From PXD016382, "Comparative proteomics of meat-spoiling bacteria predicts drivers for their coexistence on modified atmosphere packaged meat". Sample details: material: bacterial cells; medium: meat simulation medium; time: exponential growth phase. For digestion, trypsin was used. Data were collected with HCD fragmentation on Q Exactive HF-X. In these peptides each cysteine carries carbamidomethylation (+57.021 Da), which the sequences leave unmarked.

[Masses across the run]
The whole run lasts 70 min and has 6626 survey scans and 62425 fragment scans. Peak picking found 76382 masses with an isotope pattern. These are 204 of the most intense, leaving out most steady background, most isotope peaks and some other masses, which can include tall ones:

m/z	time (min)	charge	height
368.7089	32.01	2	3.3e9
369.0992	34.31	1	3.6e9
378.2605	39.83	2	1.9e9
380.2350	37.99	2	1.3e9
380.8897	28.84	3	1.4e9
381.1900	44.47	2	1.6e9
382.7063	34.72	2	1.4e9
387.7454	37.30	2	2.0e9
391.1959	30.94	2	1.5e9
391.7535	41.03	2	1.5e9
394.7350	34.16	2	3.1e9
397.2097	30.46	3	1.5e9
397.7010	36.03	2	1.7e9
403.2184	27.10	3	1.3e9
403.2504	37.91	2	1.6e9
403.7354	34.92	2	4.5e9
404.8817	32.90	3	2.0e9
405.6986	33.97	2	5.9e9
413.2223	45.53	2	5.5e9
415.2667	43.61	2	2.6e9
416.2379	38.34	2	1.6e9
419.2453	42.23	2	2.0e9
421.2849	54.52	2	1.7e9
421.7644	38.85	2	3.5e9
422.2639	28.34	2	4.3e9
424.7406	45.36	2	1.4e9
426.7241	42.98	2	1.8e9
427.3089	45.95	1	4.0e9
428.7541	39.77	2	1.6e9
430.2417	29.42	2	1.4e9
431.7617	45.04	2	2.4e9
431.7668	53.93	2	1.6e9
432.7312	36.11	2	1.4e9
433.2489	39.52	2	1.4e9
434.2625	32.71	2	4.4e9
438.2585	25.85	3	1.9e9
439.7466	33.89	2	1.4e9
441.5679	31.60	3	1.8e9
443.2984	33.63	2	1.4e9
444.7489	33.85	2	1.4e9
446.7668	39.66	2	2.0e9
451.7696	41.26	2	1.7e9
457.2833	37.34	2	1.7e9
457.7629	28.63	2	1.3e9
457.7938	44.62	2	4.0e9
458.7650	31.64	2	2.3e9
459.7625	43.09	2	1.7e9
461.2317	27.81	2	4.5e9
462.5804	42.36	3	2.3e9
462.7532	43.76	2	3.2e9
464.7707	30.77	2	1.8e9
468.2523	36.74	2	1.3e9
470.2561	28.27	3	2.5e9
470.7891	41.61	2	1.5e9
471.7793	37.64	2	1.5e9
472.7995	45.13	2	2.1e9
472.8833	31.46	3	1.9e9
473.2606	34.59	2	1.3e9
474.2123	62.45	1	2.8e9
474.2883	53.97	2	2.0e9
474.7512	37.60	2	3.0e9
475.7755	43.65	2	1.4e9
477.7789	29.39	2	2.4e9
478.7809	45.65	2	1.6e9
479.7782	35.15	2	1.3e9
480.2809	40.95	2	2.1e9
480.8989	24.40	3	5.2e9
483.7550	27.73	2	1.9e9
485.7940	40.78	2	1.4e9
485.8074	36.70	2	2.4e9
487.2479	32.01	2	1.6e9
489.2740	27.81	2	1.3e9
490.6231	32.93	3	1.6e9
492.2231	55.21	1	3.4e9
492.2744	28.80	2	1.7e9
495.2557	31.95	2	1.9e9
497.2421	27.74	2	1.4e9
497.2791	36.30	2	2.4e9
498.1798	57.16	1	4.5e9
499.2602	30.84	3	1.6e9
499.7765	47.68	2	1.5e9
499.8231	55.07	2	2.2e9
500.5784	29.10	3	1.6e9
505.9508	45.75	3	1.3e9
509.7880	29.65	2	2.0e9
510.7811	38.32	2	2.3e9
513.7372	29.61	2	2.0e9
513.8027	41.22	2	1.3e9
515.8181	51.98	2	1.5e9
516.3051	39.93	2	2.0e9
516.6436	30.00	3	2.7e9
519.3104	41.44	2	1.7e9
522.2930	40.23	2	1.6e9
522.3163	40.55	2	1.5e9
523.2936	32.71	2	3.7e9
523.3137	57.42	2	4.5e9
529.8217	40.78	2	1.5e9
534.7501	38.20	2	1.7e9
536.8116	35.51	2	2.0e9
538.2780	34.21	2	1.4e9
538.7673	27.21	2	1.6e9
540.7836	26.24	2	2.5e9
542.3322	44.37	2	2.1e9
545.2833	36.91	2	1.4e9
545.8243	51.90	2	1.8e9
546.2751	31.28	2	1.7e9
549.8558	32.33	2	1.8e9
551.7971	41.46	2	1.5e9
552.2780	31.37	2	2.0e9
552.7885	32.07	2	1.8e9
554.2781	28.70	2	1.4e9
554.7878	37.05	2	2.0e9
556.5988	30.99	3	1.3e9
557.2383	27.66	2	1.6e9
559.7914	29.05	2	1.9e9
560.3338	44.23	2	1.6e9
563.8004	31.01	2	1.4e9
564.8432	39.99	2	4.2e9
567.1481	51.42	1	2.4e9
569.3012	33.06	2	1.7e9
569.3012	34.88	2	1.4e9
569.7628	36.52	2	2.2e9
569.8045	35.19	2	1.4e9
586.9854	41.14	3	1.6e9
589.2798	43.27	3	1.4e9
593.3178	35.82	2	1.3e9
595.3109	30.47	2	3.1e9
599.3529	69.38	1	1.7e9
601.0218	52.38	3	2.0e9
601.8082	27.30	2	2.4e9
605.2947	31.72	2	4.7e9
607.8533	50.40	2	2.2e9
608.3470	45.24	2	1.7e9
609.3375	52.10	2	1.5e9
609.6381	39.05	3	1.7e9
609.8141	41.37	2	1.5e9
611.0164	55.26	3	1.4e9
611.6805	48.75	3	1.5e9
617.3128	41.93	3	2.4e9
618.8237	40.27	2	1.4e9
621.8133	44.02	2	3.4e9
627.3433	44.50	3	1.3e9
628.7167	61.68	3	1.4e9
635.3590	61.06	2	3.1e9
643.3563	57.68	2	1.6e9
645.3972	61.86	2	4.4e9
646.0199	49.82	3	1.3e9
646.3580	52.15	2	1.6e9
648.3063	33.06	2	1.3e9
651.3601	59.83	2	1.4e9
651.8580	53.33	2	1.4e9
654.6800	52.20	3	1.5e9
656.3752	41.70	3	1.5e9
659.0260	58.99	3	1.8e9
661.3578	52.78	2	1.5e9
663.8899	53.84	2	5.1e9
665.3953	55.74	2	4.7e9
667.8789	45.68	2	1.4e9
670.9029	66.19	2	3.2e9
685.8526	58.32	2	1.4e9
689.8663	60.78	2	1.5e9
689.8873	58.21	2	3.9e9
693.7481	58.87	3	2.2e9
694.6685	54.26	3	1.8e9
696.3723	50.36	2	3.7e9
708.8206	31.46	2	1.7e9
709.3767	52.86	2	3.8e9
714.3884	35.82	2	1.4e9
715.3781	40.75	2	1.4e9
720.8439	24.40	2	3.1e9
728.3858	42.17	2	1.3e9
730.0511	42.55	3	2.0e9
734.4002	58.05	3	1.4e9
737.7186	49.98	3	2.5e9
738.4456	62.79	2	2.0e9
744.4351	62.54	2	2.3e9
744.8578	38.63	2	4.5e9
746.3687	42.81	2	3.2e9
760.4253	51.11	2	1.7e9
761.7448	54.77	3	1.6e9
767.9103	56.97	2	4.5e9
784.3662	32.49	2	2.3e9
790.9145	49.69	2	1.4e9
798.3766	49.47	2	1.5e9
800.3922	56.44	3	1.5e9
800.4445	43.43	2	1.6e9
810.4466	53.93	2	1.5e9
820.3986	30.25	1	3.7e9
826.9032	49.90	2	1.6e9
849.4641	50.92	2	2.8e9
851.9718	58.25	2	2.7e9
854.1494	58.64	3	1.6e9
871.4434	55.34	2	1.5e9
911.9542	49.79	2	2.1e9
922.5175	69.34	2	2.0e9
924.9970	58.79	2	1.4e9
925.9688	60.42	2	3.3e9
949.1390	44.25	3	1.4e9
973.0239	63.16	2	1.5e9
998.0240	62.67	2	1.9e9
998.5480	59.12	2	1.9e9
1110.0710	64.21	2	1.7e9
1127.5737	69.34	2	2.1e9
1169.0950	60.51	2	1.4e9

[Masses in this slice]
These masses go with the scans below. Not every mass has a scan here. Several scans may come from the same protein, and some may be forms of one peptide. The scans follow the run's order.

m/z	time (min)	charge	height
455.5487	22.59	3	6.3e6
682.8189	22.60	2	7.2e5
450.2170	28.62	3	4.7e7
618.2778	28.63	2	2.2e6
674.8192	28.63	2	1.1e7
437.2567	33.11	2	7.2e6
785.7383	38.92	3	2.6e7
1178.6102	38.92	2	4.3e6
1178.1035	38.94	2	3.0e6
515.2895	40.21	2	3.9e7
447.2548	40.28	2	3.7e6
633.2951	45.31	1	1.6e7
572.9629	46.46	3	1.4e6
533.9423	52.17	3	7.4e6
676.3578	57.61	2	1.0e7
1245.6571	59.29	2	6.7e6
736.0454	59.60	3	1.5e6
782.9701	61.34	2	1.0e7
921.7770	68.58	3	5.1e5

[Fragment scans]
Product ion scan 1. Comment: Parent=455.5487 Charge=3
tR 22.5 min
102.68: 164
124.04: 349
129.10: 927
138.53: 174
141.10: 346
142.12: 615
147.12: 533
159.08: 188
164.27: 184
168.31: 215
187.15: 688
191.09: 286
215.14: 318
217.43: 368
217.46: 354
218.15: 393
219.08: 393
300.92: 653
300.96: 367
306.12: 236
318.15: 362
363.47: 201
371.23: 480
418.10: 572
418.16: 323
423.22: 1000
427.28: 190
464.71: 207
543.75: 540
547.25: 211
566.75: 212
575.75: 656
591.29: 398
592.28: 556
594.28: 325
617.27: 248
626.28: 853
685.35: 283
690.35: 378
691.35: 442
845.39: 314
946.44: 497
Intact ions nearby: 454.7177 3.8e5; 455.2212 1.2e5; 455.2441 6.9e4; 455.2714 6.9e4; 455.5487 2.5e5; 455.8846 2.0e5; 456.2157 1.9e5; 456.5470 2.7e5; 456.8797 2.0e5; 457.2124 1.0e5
Matched peaks:
- 147.12: y1 +K
- 218.15: y2 +A
- 685.35: y6
- 845.39: y7 +C
- 946.44: y8 +T
- 547.25: y9^2 +M(ox)
- 575.75: y10^2 +G
- 626.28: y11^2 +T
- 215.14: b2 +IT
- 129.10: y1-H2O
- 464.71: y8-H2O^2
- 543.75: y10-CH4SO^2
- 566.75: y10-H2O^2
- 594.28: y11-CH4SO^2
- 617.27: y11-H2O^2
- 187.15: a2
- 306.12: internal-TGM(ox)
Peptide: ITGM(ox)TCAHCVAK
Assignment confidence: 99%
Source protein: Copper chaperone CopZ (copZ, A0AAW9JUF5)

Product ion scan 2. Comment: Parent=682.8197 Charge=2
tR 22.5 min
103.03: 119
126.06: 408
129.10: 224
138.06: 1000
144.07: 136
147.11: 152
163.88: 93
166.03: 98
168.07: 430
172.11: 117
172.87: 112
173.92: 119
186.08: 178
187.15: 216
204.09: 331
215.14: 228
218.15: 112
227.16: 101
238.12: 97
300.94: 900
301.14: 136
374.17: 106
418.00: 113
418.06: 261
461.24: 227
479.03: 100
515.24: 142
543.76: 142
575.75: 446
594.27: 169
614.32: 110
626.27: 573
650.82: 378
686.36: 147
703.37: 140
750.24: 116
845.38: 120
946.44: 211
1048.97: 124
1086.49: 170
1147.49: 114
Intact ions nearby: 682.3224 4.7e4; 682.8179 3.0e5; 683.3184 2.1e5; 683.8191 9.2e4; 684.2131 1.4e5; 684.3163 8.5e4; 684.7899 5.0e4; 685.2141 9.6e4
Same neutral mass as scan 1, in a different charge state and at about the same time. Recurring here: scan 1's b2, y1, y2, y7, y8, y10^2 and y11^2.
Matched peaks:
- 147.11: y1 +K
- 218.15: y2 +A
- 614.32: y5 +HCV
- 845.38: y7 +CA
- 946.44: y8 +T
- 575.75: y10^2 +GM(ox)
- 626.27: y11^2 +T
- 215.14: b2 +IT
- 1147.49: b10
- 129.10: y1-H2O
- 1086.49: y10-CH4SO
- 543.76: y10-CH4SO^2
- 594.27: y11-CH4SO^2
- 187.15: a2
- 650.82: precursor-CH4SO^2
Peptide: ITGM(ox)TCAHCVAK
Assignment confidence: 99%
Source protein: Copper chaperone CopZ (copZ, A0AAW9JUF5)

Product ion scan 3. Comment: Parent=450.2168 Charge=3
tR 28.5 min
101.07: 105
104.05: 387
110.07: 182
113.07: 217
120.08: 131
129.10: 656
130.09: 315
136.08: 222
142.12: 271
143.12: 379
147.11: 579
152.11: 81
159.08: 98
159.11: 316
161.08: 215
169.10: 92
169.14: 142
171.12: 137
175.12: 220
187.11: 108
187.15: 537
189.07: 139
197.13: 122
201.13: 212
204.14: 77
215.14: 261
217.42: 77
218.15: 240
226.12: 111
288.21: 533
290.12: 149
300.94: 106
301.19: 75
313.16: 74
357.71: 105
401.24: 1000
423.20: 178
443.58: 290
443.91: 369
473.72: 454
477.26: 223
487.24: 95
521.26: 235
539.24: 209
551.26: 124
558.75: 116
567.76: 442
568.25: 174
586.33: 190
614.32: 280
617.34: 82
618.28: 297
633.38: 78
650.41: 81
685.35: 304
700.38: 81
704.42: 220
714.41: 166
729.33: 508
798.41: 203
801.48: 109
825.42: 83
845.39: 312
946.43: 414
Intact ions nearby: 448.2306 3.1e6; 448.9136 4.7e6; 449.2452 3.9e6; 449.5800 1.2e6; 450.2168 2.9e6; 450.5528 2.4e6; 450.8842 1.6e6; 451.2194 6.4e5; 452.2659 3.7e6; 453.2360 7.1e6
Relative to scan 1, the neutral mass is about 16.00 Da lighter. Recurring here: that scan's b2, y1, y2, y6, y7 and y8. Moved by the same mass, divided by the ion's charge: that scan's y9^2 to 539.24, y10^2 to 567.76, y11^2 to 618.28.
Matched peaks:
- 147.11: y1 +K
- 218.15: y2 +A
- 159.11: y3^2 +V
- 477.26: y4 +C
- 614.32: y5 +H
- 685.35: y6 +A
- 845.39: y7 +C
- 423.20: y7^2
- 946.43: y8 +T
- 473.72: y8^2
- 539.24: y9^2 +M
- 567.76: y10^2 +G
- 618.28: y11^2 +T
- 215.14: b2 +IT
- 129.10: y1-H2O
- 130.09: y1-NH3
- 201.13: y2-NH3
- 558.75: y10-H2O^2
- 197.13: b2-H2O
- 187.15: a2
- 143.12: internal-VA-CO
- 159.08: internal-TG
- 161.08: internal-GM-CO
- 171.12: internal-VA
- 189.07: internal-GM
- 290.12: internal-TGM
- 104.05: immonium M
- 110.07: immonium H
Peptide: ITGMTCAHCVAK
Assignment confidence: 99%
Source protein: Copper chaperone CopZ (copZ, A0AAW9JUF5)

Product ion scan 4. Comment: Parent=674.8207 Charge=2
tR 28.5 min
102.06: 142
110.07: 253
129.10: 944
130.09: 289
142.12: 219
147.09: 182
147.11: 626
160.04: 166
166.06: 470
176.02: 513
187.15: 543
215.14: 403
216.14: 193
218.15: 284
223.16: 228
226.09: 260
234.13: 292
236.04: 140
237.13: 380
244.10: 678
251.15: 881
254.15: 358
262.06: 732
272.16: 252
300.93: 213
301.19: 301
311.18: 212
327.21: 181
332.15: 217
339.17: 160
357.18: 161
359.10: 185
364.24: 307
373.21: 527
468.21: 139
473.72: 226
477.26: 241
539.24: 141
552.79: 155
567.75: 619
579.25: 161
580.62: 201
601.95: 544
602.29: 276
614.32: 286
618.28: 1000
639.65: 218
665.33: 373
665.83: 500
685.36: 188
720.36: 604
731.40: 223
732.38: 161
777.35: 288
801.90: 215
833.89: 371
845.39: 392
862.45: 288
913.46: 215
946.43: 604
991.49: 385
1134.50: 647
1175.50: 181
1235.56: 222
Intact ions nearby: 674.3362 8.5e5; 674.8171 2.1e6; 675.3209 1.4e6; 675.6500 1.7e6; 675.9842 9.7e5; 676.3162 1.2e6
The same neutral mass as scan 3, at another charge and at about the same time. Shared peaks include that scan's y5, y6, y7, y8, y8^2, y9^2, y10^2 and y11^2.
Matched peaks:
- 147.11: y1 +K
- 218.15: y2 +A
- 477.26: y4 +CV
- 614.32: y5 +H
- 685.36: y6 +A
- 845.39: y7 +C
- 946.43: y8 +T
- 473.72: y8^2
- 539.24: y9^2 +M
- 1134.50: y10 +G
- 567.75: y10^2
- 618.28: y11^2 +T
- 215.14: b2 +IT
- 272.16: b3 +G
- 129.10: y1-H2O
- 130.09: y1-NH3
- 254.15: b3-H2O
- 187.15: a2
- 468.21: internal-AHCV
- 110.07: immonium H
Peptide: ITGMTCAHCVAK
Assignment confidence: 99%
Source protein: Copper chaperone CopZ (copZ, A0AAW9JUF5)

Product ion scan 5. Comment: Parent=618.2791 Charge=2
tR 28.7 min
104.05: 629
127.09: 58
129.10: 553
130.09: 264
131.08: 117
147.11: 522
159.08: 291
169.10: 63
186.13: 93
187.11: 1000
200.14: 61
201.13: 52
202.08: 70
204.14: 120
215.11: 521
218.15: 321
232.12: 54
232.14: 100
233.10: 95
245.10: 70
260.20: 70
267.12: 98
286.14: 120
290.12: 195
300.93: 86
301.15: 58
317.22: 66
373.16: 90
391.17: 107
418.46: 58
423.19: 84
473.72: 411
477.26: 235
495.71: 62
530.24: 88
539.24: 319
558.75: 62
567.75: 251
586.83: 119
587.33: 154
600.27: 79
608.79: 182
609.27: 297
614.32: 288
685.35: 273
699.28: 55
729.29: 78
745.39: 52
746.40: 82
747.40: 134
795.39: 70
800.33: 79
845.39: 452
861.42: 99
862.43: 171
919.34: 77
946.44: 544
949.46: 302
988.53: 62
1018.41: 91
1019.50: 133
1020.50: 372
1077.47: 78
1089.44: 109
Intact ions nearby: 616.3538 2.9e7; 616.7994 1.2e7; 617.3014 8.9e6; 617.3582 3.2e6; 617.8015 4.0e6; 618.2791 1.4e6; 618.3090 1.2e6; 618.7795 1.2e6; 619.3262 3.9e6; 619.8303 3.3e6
Compared with scan 4, this peptide measures about 113.08 Da lighter. The two peak together, so the shorter may have broken off the longer in the ion source. Recurring here: scan 4's y4, y5, y6, y7, y8, y8^2, y9^2 and y10^2. Shifted by that mass: that scan's b3 to 159.08 (b2 here).
Matched peaks:
- 147.11: y1 +K
- 218.15: y2 +A
- 317.22: y3 +V
- 477.26: y4 +C
- 614.32: y5 +H
- 685.35: y6 +A
- 845.39: y7 +C
- 946.44: y8 +T
- 473.72: y8^2
- 539.24: y9^2 +M
- 567.75: y10^2 +G
- 159.08: b2 +TG
- 290.12: b3 +M
- 391.17: b4 +T
- 919.34: b8
- 1018.41: b9 +V
- 1089.44: b10 +A
- 129.10: y1-H2O
- 130.09: y1-NH3
- 200.14: y2-H2O
- 201.13: y2-NH3
- 530.24: y9-H2O^2
- 558.75: y10-H2O^2
- 373.16: b4-H2O
- 131.08: a2
- 609.27: precursor-H2O^2
- 233.10: internal-MT
- 104.05: immonium M
Peptide: TGMTCAHCVAK
Assignment confidence: 99%
Source protein: Copper chaperone CopZ (copZ, A0AAW9JUF5)

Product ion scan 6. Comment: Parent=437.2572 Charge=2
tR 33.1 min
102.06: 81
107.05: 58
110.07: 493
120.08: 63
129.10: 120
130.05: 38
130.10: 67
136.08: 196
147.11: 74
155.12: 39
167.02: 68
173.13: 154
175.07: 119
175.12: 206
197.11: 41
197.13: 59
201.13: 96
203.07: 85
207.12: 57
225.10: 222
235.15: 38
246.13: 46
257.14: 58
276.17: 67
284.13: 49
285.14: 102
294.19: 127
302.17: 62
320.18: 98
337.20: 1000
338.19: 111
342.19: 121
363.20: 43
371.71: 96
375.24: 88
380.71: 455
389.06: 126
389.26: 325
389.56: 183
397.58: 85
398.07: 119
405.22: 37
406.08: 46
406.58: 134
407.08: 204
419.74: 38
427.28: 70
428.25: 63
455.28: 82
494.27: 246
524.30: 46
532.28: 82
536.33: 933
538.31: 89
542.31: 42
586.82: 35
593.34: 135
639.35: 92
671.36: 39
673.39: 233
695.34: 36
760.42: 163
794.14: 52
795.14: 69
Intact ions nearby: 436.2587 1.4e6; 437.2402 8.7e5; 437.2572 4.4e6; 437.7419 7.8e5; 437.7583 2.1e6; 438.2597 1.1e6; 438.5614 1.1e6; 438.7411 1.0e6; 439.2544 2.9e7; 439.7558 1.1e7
Matched peaks:
- 175.12: y1 +R
- 276.17: y2 +T
- 389.26: y3 +L
- 536.33: y4 +F
- 673.39: y5 +H
- 337.20: y5^2
- 760.42: y6 +S
- 380.71: y6^2
- 201.13: b2 +LS
- 338.19: b3 +H
- 371.71: y6-H2O^2
- 320.18: b3-H2O
- 173.13: a2
- 428.25: precursor-H2O^2
- 197.11: internal-SH-CO
- 225.10: internal-SH
- 257.14: internal-HF-CO
- 285.14: internal-HF
- 110.07: immonium H
- 120.08: immonium F
Peptide: LSHFLTR
Assignment confidence: 99%
Source protein: Aminotransferase (RAK27_05955, A0AAW9K0Z6)
Apparently also in the isolation window: RGAGISETYTVR, 3+, precursor 437.24. Ions: b4 342.19, y3 375.24, b5 455.28, y4 538.31, b6 542.31, y5 639.35, b7 671.36

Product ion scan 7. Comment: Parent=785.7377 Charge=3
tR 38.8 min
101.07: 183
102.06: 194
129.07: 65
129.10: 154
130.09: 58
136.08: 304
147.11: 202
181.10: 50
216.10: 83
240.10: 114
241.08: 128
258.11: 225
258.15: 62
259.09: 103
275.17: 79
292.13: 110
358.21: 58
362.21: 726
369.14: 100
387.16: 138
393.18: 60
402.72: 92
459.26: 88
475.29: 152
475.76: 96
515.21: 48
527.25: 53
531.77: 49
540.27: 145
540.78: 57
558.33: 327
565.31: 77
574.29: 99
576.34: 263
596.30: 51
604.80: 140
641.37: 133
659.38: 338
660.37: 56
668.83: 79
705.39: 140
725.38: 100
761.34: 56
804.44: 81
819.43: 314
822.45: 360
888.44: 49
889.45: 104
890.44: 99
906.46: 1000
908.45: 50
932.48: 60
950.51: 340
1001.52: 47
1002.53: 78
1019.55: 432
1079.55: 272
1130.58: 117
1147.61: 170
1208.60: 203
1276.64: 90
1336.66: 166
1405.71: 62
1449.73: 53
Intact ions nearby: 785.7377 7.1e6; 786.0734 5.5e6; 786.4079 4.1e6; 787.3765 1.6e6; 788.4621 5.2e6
Matched peaks:
- 147.11: y1 +K
- 275.17: y2 +Q
- 362.21: y3 +S
- 475.29: y4 +I
- 576.34: y5 +T
- 705.39: y6 +E
- 819.43: y7 +N
- 906.46: y8 +S
- 1019.55: y9 +L
- 1147.61: y10 +Q
- 1276.64: y11 +E
- 1405.71: y12 +E
- 358.21: b4
- 459.26: b5 +T
- 558.33: b6 +V
- 659.38: b7 +T
- 822.45: b8 +Y
- 950.51: b9 +Q
- 475.76: b9^2
- 1079.55: b10 +E
- 1208.60: b11 +E
- 604.80: b11^2
- 1336.66: b12 +Q
- 668.83: b12^2
- 725.38: b13^2 +L
- 890.44: b16^2 +SNE
- 129.10: y1-H2O
- 130.09: y1-NH3
- 258.15: y2-NH3
- 1002.53: y9-NH3
- 1130.58: y10-NH3
- 565.31: y10-H2O^2
- 641.37: b7-H2O
- 804.44: b8-H2O
- 402.72: b8-H2O^2
- 531.77: b10-NH3^2
- 216.10: internal-SQ
- 240.10: internal-QE-H2O
- 241.08: internal-EE-H2O
- 258.11: internal-QE
- 259.09: internal-EE
- 292.13: internal-YQ
- 369.14: internal-QEE-H2O
- 387.16: internal-QEE
- 101.07: immonium Q
- 102.06: immonium E
- 136.08: immonium Y
Peptide: KGTATVTYQEEQLSNETISQK
Assignment confidence: 99%
Source protein: Copper chaperone CopZ (copZ, A0AAW9JUF5)

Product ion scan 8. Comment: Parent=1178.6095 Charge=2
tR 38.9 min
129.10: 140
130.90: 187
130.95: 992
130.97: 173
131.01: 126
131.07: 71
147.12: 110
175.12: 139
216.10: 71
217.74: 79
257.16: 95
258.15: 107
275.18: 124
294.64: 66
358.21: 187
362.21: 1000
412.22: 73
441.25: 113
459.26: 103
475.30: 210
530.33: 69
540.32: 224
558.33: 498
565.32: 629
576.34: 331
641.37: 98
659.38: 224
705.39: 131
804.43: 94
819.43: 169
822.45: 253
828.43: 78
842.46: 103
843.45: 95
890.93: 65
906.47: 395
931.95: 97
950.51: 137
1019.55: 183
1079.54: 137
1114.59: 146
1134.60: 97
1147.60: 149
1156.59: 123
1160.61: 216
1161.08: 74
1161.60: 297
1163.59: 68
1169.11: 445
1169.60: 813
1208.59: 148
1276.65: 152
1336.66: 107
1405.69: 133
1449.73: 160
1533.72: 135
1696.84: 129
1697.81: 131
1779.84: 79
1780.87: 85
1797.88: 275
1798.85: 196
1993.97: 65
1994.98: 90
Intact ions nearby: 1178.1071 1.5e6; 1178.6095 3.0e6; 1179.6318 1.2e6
Matched peaks:
- 147.12: y1 +K
- 275.18: y2 +Q
- 362.21: y3 +S
- 475.30: y4 +I
- 576.34: y5 +T
- 705.39: y6 +E
- 819.43: y7 +N
- 906.47: y8 +S
- 1019.55: y9 +L
- 1147.60: y10 +Q
- 1276.65: y11 +E
- 1405.69: y12 +E
- 1696.84: y14 +YQ
- 1797.88: y15 +T
- 358.21: b4
- 459.26: b5 +T
- 558.33: b6 +V
- 659.38: b7 +T
- 822.45: b8 +Y
- 950.51: b9 +Q
- 1079.54: b10 +E
- 1208.59: b11 +E
- 1336.66: b12 +Q
- 1449.73: b13 +L
- 1779.84: b16 +SNE
- 1993.97: b18 +TI
- 129.10: y1-H2O
- 257.16: y2-H2O
- 258.15: y2-NH3
- 1780.87: y15-NH3
- 890.93: y15-NH3^2
- 441.25: b5-H2O
- 540.32: b6-H2O
- 641.37: b7-H2O
- 804.43: b8-H2O
- 931.95: b17-H2O^2
- 1169.11: precursor-H2O^2
- 1169.60: precursor-NH3^2
- 216.10: internal-SQ
- 1994.98: b18 isotope
Peptide: KGTATVTYQEEQLSNETISQK picked at isotope +1
Assignment confidence: 99%
Source protein: Copper chaperone CopZ (copZ, A0AAW9JUF5)

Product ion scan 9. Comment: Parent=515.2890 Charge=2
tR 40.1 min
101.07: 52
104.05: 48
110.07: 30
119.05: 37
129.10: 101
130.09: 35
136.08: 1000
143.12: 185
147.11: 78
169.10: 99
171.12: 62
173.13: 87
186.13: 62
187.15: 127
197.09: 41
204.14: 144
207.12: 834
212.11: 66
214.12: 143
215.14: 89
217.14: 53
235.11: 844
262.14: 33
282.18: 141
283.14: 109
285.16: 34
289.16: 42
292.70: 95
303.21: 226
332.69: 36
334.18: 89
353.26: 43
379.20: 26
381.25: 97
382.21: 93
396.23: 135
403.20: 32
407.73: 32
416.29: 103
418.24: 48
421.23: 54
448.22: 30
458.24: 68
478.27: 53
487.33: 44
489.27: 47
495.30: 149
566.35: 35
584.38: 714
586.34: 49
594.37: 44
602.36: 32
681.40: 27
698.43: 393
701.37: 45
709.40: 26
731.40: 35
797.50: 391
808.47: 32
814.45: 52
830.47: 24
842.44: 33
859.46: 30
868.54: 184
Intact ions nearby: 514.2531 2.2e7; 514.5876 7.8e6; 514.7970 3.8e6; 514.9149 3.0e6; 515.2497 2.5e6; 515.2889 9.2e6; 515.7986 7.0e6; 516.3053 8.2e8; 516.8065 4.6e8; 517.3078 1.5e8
Matched peaks:
- 147.11: y1 +K
- 262.14: y2 +D
- 418.24: y4 +GV
- 489.27: y5 +A
- 602.36: y6 +L
- 731.40: y7 +E
- 859.46: y8 +Q
- 171.12: b2 +GI
- 129.10: y1-H2O
- 130.09: y1-NH3
- 842.44: y8-NH3
- 421.23: y8-H2O^2
- 143.12: a2
- 101.07: immonium Q
Peptide: GIQELAGVDK
Assignment confidence: 90%
Source protein: Copper chaperone CopZ (copZ, A0AAW9JUF5)

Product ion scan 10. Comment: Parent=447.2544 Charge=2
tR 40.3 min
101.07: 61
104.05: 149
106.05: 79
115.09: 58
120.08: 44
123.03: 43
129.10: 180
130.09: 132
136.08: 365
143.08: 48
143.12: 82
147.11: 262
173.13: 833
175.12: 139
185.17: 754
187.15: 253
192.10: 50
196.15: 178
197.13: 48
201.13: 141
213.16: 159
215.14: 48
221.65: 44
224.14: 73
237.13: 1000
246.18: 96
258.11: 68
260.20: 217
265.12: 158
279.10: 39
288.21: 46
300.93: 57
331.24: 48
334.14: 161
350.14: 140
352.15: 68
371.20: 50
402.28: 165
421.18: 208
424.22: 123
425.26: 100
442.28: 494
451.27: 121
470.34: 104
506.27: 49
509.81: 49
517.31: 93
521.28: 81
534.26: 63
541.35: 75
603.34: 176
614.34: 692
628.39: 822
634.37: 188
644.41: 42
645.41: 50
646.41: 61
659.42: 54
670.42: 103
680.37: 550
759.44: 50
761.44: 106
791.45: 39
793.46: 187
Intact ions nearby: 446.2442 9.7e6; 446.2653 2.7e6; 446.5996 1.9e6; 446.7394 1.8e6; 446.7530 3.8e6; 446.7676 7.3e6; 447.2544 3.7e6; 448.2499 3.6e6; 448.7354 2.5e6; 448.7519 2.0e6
Matched peaks:
- 175.12: y1 +R
- 288.21: y2 +I
- 442.28: y4 +PG
- 221.65: y4^2
- 541.35: y5 +V
- 628.39: y6 +S
- 791.45: y7 +Y
- 265.12: b2 +TY
- 352.15: b3 +S
- 425.26: y4-NH3
- 334.14: b3-H2O
- 237.13: a2
- 136.08: immonium Y
Peptide: TYSVPGIR picked at isotope +1
Assignment confidence: 99%
Source protein: Aminotransferase (RAK27_05955, A0AAW9K0Z6)

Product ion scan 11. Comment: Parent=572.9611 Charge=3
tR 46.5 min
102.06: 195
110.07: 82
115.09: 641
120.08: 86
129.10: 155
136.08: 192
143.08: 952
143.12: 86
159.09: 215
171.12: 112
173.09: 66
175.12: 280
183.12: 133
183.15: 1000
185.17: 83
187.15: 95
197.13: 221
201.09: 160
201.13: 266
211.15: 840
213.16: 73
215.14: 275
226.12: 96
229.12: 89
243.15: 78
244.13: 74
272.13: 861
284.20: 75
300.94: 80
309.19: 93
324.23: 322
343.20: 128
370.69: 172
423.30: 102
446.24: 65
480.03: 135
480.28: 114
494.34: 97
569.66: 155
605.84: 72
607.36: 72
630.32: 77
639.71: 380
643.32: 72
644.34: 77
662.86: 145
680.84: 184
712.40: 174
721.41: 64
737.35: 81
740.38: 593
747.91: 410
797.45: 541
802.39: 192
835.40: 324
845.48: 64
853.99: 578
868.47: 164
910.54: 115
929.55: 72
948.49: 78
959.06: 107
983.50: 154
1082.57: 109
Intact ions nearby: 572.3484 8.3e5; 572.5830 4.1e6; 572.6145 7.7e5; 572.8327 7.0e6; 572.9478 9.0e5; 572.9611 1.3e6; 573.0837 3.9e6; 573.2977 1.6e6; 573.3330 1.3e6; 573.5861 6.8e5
Matched peaks:
- 175.12: y1 +R
- 721.41: y6
- 630.32: y11^2
- 680.84: y12^2 +T
- 802.39: y14^2 +GW
- 171.12: b2 +IG
- 143.12: a2
- 102.06: immonium E
- 110.07: immonium H
- 120.08: immonium F
- 159.09: immonium W
Peptide: IGWTASNHETANLFR
Assignment confidence: 90%
Source protein: Aminotransferase (RAK27_05955, A0AAW9K0Z6)
Apparently also in the isolation window: AAEVPIIVAVNKVDKPGANPER, 4+, precursor 572.58. Ions: b2 143.08, b3 272.13, y6 643.32, y7 740.38, y8 868.47, y9 983.50, y10 1082.57

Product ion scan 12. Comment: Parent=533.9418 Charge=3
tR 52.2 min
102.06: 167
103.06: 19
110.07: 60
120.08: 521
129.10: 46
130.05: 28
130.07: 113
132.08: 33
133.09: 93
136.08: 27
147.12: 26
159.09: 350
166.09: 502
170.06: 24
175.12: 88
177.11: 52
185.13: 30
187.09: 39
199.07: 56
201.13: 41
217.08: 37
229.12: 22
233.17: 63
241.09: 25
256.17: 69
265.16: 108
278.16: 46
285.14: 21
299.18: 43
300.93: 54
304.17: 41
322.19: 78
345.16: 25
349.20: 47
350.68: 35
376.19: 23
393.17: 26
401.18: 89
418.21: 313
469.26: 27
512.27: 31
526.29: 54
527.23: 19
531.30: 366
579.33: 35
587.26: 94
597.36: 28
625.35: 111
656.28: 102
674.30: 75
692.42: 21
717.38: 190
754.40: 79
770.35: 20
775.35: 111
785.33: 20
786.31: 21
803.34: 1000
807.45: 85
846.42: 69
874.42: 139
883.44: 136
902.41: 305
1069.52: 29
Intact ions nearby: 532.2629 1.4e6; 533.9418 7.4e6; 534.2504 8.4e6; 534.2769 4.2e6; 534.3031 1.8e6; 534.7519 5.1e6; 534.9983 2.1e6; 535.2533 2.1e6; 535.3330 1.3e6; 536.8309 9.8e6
Matched peaks:
- 175.12: y1 +R
- 304.17: y2 +E
- 418.21: y3 +N
- 531.30: y4 +L
- 717.38: y5 +W
- 846.42: y6 +E
- 185.13: b2 +IA
- 322.19: b3 +H
- 469.26: b4 +F
- 526.29: b5 +G
- 625.35: b6 +V
- 754.40: b7 +E
- 883.44: b8 +E
- 1069.52: b9 +W
- 401.18: y3-NH3
- 350.68: y5-NH3^2
- 597.36: a6
- 201.13: internal-VE-CO
- 229.12: internal-VE
- 285.14: internal-HF
- 102.06: immonium E
- 110.07: immonium H
- 120.08: immonium F
- 159.09: immonium W
Peptide: IAHFGVEEWLNER
Assignment confidence: 99%
Source protein: Aminotransferase (RAK27_05955, A0AAW9K0Z6)
Apparently also in the isolation window: RDEWSEVF, 2+, precursor 534.25. Ions: y1 166.09, y2 265.16, b4 587.26, b5 674.30, b6 803.34, b7 902.41

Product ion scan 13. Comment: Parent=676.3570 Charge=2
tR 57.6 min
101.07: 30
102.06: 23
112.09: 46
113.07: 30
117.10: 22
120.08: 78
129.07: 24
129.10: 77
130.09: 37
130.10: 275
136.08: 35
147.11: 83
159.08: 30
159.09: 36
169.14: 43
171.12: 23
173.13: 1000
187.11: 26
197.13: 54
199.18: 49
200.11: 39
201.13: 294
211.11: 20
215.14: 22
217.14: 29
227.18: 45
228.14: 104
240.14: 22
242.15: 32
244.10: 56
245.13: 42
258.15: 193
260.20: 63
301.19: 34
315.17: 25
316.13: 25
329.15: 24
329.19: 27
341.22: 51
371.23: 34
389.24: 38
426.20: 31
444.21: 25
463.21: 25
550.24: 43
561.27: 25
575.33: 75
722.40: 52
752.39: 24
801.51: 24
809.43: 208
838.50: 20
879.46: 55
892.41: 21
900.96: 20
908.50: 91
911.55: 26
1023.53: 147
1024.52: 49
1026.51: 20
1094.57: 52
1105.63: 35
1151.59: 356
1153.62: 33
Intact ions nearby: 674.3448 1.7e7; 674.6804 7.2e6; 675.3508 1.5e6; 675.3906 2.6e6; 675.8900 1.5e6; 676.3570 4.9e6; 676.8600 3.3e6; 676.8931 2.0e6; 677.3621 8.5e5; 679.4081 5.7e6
Matched peaks:
- 147.11: y1 +K
- 260.20: y2 +I
- 389.24: y3 +E
- 575.33: y4 +W
- 722.40: y5 +F
- 809.43: y6 +S
- 908.50: y7 +V
- 1023.53: y8 +D
- 1094.57: y9 +A
- 1151.59: y10 +G
- 201.13: b2 +SL
- 258.15: b3 +G
- 329.19: b4 +A
- 444.21: b5 +D
- 129.10: y1-H2O
- 130.09: y1-NH3
- 371.23: y3-H2O
- 240.14: b3-H2O
- 426.20: b5-H2O
- 173.13: a2
- 301.19: a4
- 101.07: internal-GA-CO
- 129.07: internal-GA
- 171.12: internal-LG
- 187.11: internal-VS
- 242.15: internal-LGA
- 244.10: internal-GAD
- 316.13: internal-WE
- 463.21: internal-FWE
- 550.24: internal-SFWE
- 102.06: immonium E
- 120.08: immonium F
- 159.09: immonium W
Peptide: SLGADVSFWEIK
Assignment confidence: 99%
Source protein: Aminotransferase (RAK27_05955, A0AAW9K0Z6)

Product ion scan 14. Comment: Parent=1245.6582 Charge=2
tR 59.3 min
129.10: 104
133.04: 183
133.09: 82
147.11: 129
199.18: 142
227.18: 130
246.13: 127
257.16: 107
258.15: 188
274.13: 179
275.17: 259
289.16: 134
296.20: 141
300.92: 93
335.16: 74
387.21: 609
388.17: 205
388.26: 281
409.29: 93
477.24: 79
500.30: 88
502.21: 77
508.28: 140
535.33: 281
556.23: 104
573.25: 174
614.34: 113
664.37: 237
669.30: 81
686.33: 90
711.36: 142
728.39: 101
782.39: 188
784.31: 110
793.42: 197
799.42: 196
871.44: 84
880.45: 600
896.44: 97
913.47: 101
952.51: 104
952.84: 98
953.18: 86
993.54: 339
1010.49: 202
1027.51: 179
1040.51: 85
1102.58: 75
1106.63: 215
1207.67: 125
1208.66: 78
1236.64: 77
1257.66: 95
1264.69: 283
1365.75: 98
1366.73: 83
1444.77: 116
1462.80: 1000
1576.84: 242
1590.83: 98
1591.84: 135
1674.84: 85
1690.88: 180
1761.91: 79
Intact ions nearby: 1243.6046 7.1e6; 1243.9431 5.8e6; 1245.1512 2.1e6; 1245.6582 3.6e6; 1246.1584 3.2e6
Matched peaks:
- 147.11: y1 +K
- 275.17: y2 +Q
- 388.26: y3 +L
- 535.33: y4 +F
- 664.37: y5 +E
- 793.42: y6 +E
- 880.45: y7 +S
- 993.54: y8 +L
- 1106.63: y9 +L
- 1207.67: y10 +T
- 1264.69: y11 +G
- 1365.75: y12 +T
- 1462.80: y13 +P
- 1576.84: y14 +N
- 1690.88: y15 +N
- 1761.91: y16 +A
- 227.18: b2 +LI
- 387.21: b3 +C
- 500.30: b4 +L
- 614.34: b5 +N
- 728.39: b6 +N
- 799.42: b7 +A
- 913.47: b8 +N
- 1027.51: b9 +N
- 129.10: y1-H2O
- 257.16: y2-H2O
- 258.15: y2-NH3
- 711.36: b6-NH3
- 782.39: b7-NH3
- 896.44: b8-NH3
- 1010.49: b9-NH3
- 1591.84: b15-H2O
- 199.18: a2
- 1236.64: precursor-NH3^2
- 246.13: internal-IC-CO
- 274.13: internal-IC
- 388.17: internal-CLN
- 133.04: immonium C(cam)
Peptide: LICLNNANNPTGTLLSEEFLQK picked at isotope +1
Assignment confidence: 99%
Source protein: Aminotransferase (RAK27_05955, A0AAW9K0Z6)

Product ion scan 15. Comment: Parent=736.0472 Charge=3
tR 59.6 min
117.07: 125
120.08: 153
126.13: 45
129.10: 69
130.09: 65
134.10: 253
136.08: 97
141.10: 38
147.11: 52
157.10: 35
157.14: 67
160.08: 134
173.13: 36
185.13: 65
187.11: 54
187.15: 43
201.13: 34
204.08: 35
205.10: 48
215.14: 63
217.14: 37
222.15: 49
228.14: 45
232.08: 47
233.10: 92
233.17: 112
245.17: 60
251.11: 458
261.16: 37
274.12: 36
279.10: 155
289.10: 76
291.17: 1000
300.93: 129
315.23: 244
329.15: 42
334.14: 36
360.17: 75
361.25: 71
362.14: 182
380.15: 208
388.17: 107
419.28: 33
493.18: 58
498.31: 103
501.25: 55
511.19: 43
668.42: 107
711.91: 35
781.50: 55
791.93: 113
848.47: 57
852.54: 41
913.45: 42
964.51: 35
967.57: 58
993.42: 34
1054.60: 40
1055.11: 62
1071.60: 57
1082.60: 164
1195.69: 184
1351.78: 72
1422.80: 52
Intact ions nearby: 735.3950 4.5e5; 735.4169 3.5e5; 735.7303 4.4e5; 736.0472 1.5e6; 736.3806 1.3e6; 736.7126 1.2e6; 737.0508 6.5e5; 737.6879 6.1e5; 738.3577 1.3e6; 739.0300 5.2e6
Matched peaks:
- 147.11: y1 +K
- 361.25: y3 +TL
- 498.31: y4 +H
- 668.42: y6 +AV
- 781.50: y7 +L
- 852.54: y8 +A
- 967.57: y9 +D
- 1082.60: y10 +D
- 1195.69: y11 +I
- 1351.78: y13 +GV
- 1422.80: y14 +A
- 711.91: y14^2
- 791.93: y15^2 +C
- 848.47: y16^2 +I
- 964.51: y18^2 +TM
- 279.10: b2 +DY
- 380.15: b3 +T
- 511.19: b4 +M
- 129.10: y1-H2O
- 130.09: y1-NH3
- 362.14: b3-H2O
- 493.18: b4-H2O
- 993.42: b9-H2O
- 251.11: a2
- 289.10: internal-CAG
- 388.17: internal-CAGV
- 136.08: immonium Y
Peptide: DYTMICAGVIDDALAVHTLK
Assignment confidence: 99%
Source protein: Aminotransferase (RAK27_05955, A0AAW9K0Z6)

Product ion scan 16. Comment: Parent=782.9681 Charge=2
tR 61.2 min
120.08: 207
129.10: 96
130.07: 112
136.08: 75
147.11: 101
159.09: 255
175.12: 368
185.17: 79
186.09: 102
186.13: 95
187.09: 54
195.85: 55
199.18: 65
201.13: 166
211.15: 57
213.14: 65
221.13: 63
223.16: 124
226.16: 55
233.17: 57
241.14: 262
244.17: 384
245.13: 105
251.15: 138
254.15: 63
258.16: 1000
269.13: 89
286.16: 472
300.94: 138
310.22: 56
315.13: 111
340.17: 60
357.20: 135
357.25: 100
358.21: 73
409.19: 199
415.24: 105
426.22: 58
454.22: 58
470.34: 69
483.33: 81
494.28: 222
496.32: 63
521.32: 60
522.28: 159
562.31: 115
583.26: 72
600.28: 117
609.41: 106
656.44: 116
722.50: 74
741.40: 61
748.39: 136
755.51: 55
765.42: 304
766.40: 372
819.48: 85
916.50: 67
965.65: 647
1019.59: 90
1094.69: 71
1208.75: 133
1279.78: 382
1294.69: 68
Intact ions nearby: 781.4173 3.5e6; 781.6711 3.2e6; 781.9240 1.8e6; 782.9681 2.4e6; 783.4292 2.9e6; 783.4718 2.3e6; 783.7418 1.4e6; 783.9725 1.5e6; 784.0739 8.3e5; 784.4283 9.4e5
Matched peaks:
- 147.11: y1 +K
- 244.17: y2 +P
- 357.25: y3 +L
- 470.34: y4 +I
- 656.44: y6 +SV
- 755.51: y7 +V
- 965.65: y9 +PL
- 483.33: y9^2
- 1094.69: y10 +E
- 1279.78: y12 +AN
- 286.16: b2 +WV
- 357.20: b3 +A
- 600.28: b5 +NE
- 129.10: y1-H2O
- 226.16: y2-H2O
- 454.22: b4-NH3
- 583.26: b5-NH3
- 258.16: a2
- 186.09: internal-AN
- 211.15: internal-PL
- 310.22: internal-PLV
- 315.13: internal-ANE
- 496.32: internal-PLVSV
- 609.41: internal-PLVSVI
- 159.09: immonium W
Peptide: WVANEPLVSVILPK
Assignment confidence: 99%
Source protein: Aminotransferase (RAK27_05955, A0AAW9K0Z6)
Apparently also in the isolation window: ASISGMTVAQVLGFGK, 2+, precursor 783.43. Ions: y5 521.32, y8 819.48, y10 1019.59, y13 1294.69

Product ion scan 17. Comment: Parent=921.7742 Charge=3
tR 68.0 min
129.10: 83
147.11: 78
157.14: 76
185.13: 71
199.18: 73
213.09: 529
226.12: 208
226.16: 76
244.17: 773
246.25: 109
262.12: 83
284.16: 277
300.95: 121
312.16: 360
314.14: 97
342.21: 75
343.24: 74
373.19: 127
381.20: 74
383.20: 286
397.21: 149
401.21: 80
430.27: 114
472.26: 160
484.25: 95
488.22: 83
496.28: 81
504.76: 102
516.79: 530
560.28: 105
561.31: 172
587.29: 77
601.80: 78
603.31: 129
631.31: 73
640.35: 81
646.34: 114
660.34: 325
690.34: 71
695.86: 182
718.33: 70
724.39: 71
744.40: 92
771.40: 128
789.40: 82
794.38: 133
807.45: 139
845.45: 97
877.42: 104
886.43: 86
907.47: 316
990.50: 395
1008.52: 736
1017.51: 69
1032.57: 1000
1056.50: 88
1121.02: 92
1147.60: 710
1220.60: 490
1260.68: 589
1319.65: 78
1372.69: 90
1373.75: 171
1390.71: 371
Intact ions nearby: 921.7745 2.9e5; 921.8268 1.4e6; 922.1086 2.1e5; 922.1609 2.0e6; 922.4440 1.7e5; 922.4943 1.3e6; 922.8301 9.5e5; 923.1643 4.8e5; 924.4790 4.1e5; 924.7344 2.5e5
Matched peaks: no ion series assigned
Peptide: unknown

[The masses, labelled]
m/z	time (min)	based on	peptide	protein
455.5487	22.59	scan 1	ITGM(ox)TCAHCVAK	copZ
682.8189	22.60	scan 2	ITGM(ox)TCAHCVAK	copZ
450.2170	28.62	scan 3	ITGMTCAHCVAK	copZ
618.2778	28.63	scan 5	TGMTCAHCVAK	copZ
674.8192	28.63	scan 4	ITGMTCAHCVAK	copZ
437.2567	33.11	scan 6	LSHFLTR	Aminotransferase (A0AAW9K0Z6)
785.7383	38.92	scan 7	KGTATVTYQEEQLSNETISQK	copZ
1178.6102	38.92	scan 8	KGTATVTYQEEQLSNETISQK picked at isotope +1	copZ
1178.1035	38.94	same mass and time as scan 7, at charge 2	KGTATVTYQEEQLSNETISQK	copZ
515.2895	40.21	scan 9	GIQELAGVDK	copZ
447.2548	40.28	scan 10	TYSVPGIR picked at isotope +1	Aminotransferase (A0AAW9K0Z6)
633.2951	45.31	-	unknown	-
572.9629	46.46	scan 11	IGWTASNHETANLFR	Aminotransferase (A0AAW9K0Z6)
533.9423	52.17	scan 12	IAHFGVEEWLNER	Aminotransferase (A0AAW9K0Z6)
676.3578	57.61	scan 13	SLGADVSFWEIK	Aminotransferase (A0AAW9K0Z6)
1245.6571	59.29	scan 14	LICLNNANNPTGTLLSEEFLQK picked at isotope +1	Aminotransferase (A0AAW9K0Z6)
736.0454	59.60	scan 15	DYTMICAGVIDDALAVHTLK	Aminotransferase (A0AAW9K0Z6)
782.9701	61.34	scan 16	WVANEPLVSVILPK	Aminotransferase (A0AAW9K0Z6)
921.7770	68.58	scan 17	unknown	-

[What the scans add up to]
- Scans 1, 2, 3, 4, 5, 7, 8 and 9: 4 peptides of Copper chaperone CopZ (copZ, A0AAW9JUF5). These scans cover residues 7-18, 22-31 and 38-58 of its 69 residues.
- Scans 6, 10, 11, 12, 13, 14, 15 and 16: 8 peptides of Aminotransferase (RAK27_05955, A0AAW9K0Z6). These scans cover residues 3-15, 123-134, 156-177, 223-245, 249-268, 291-304 and 364-370 of its 374 residues.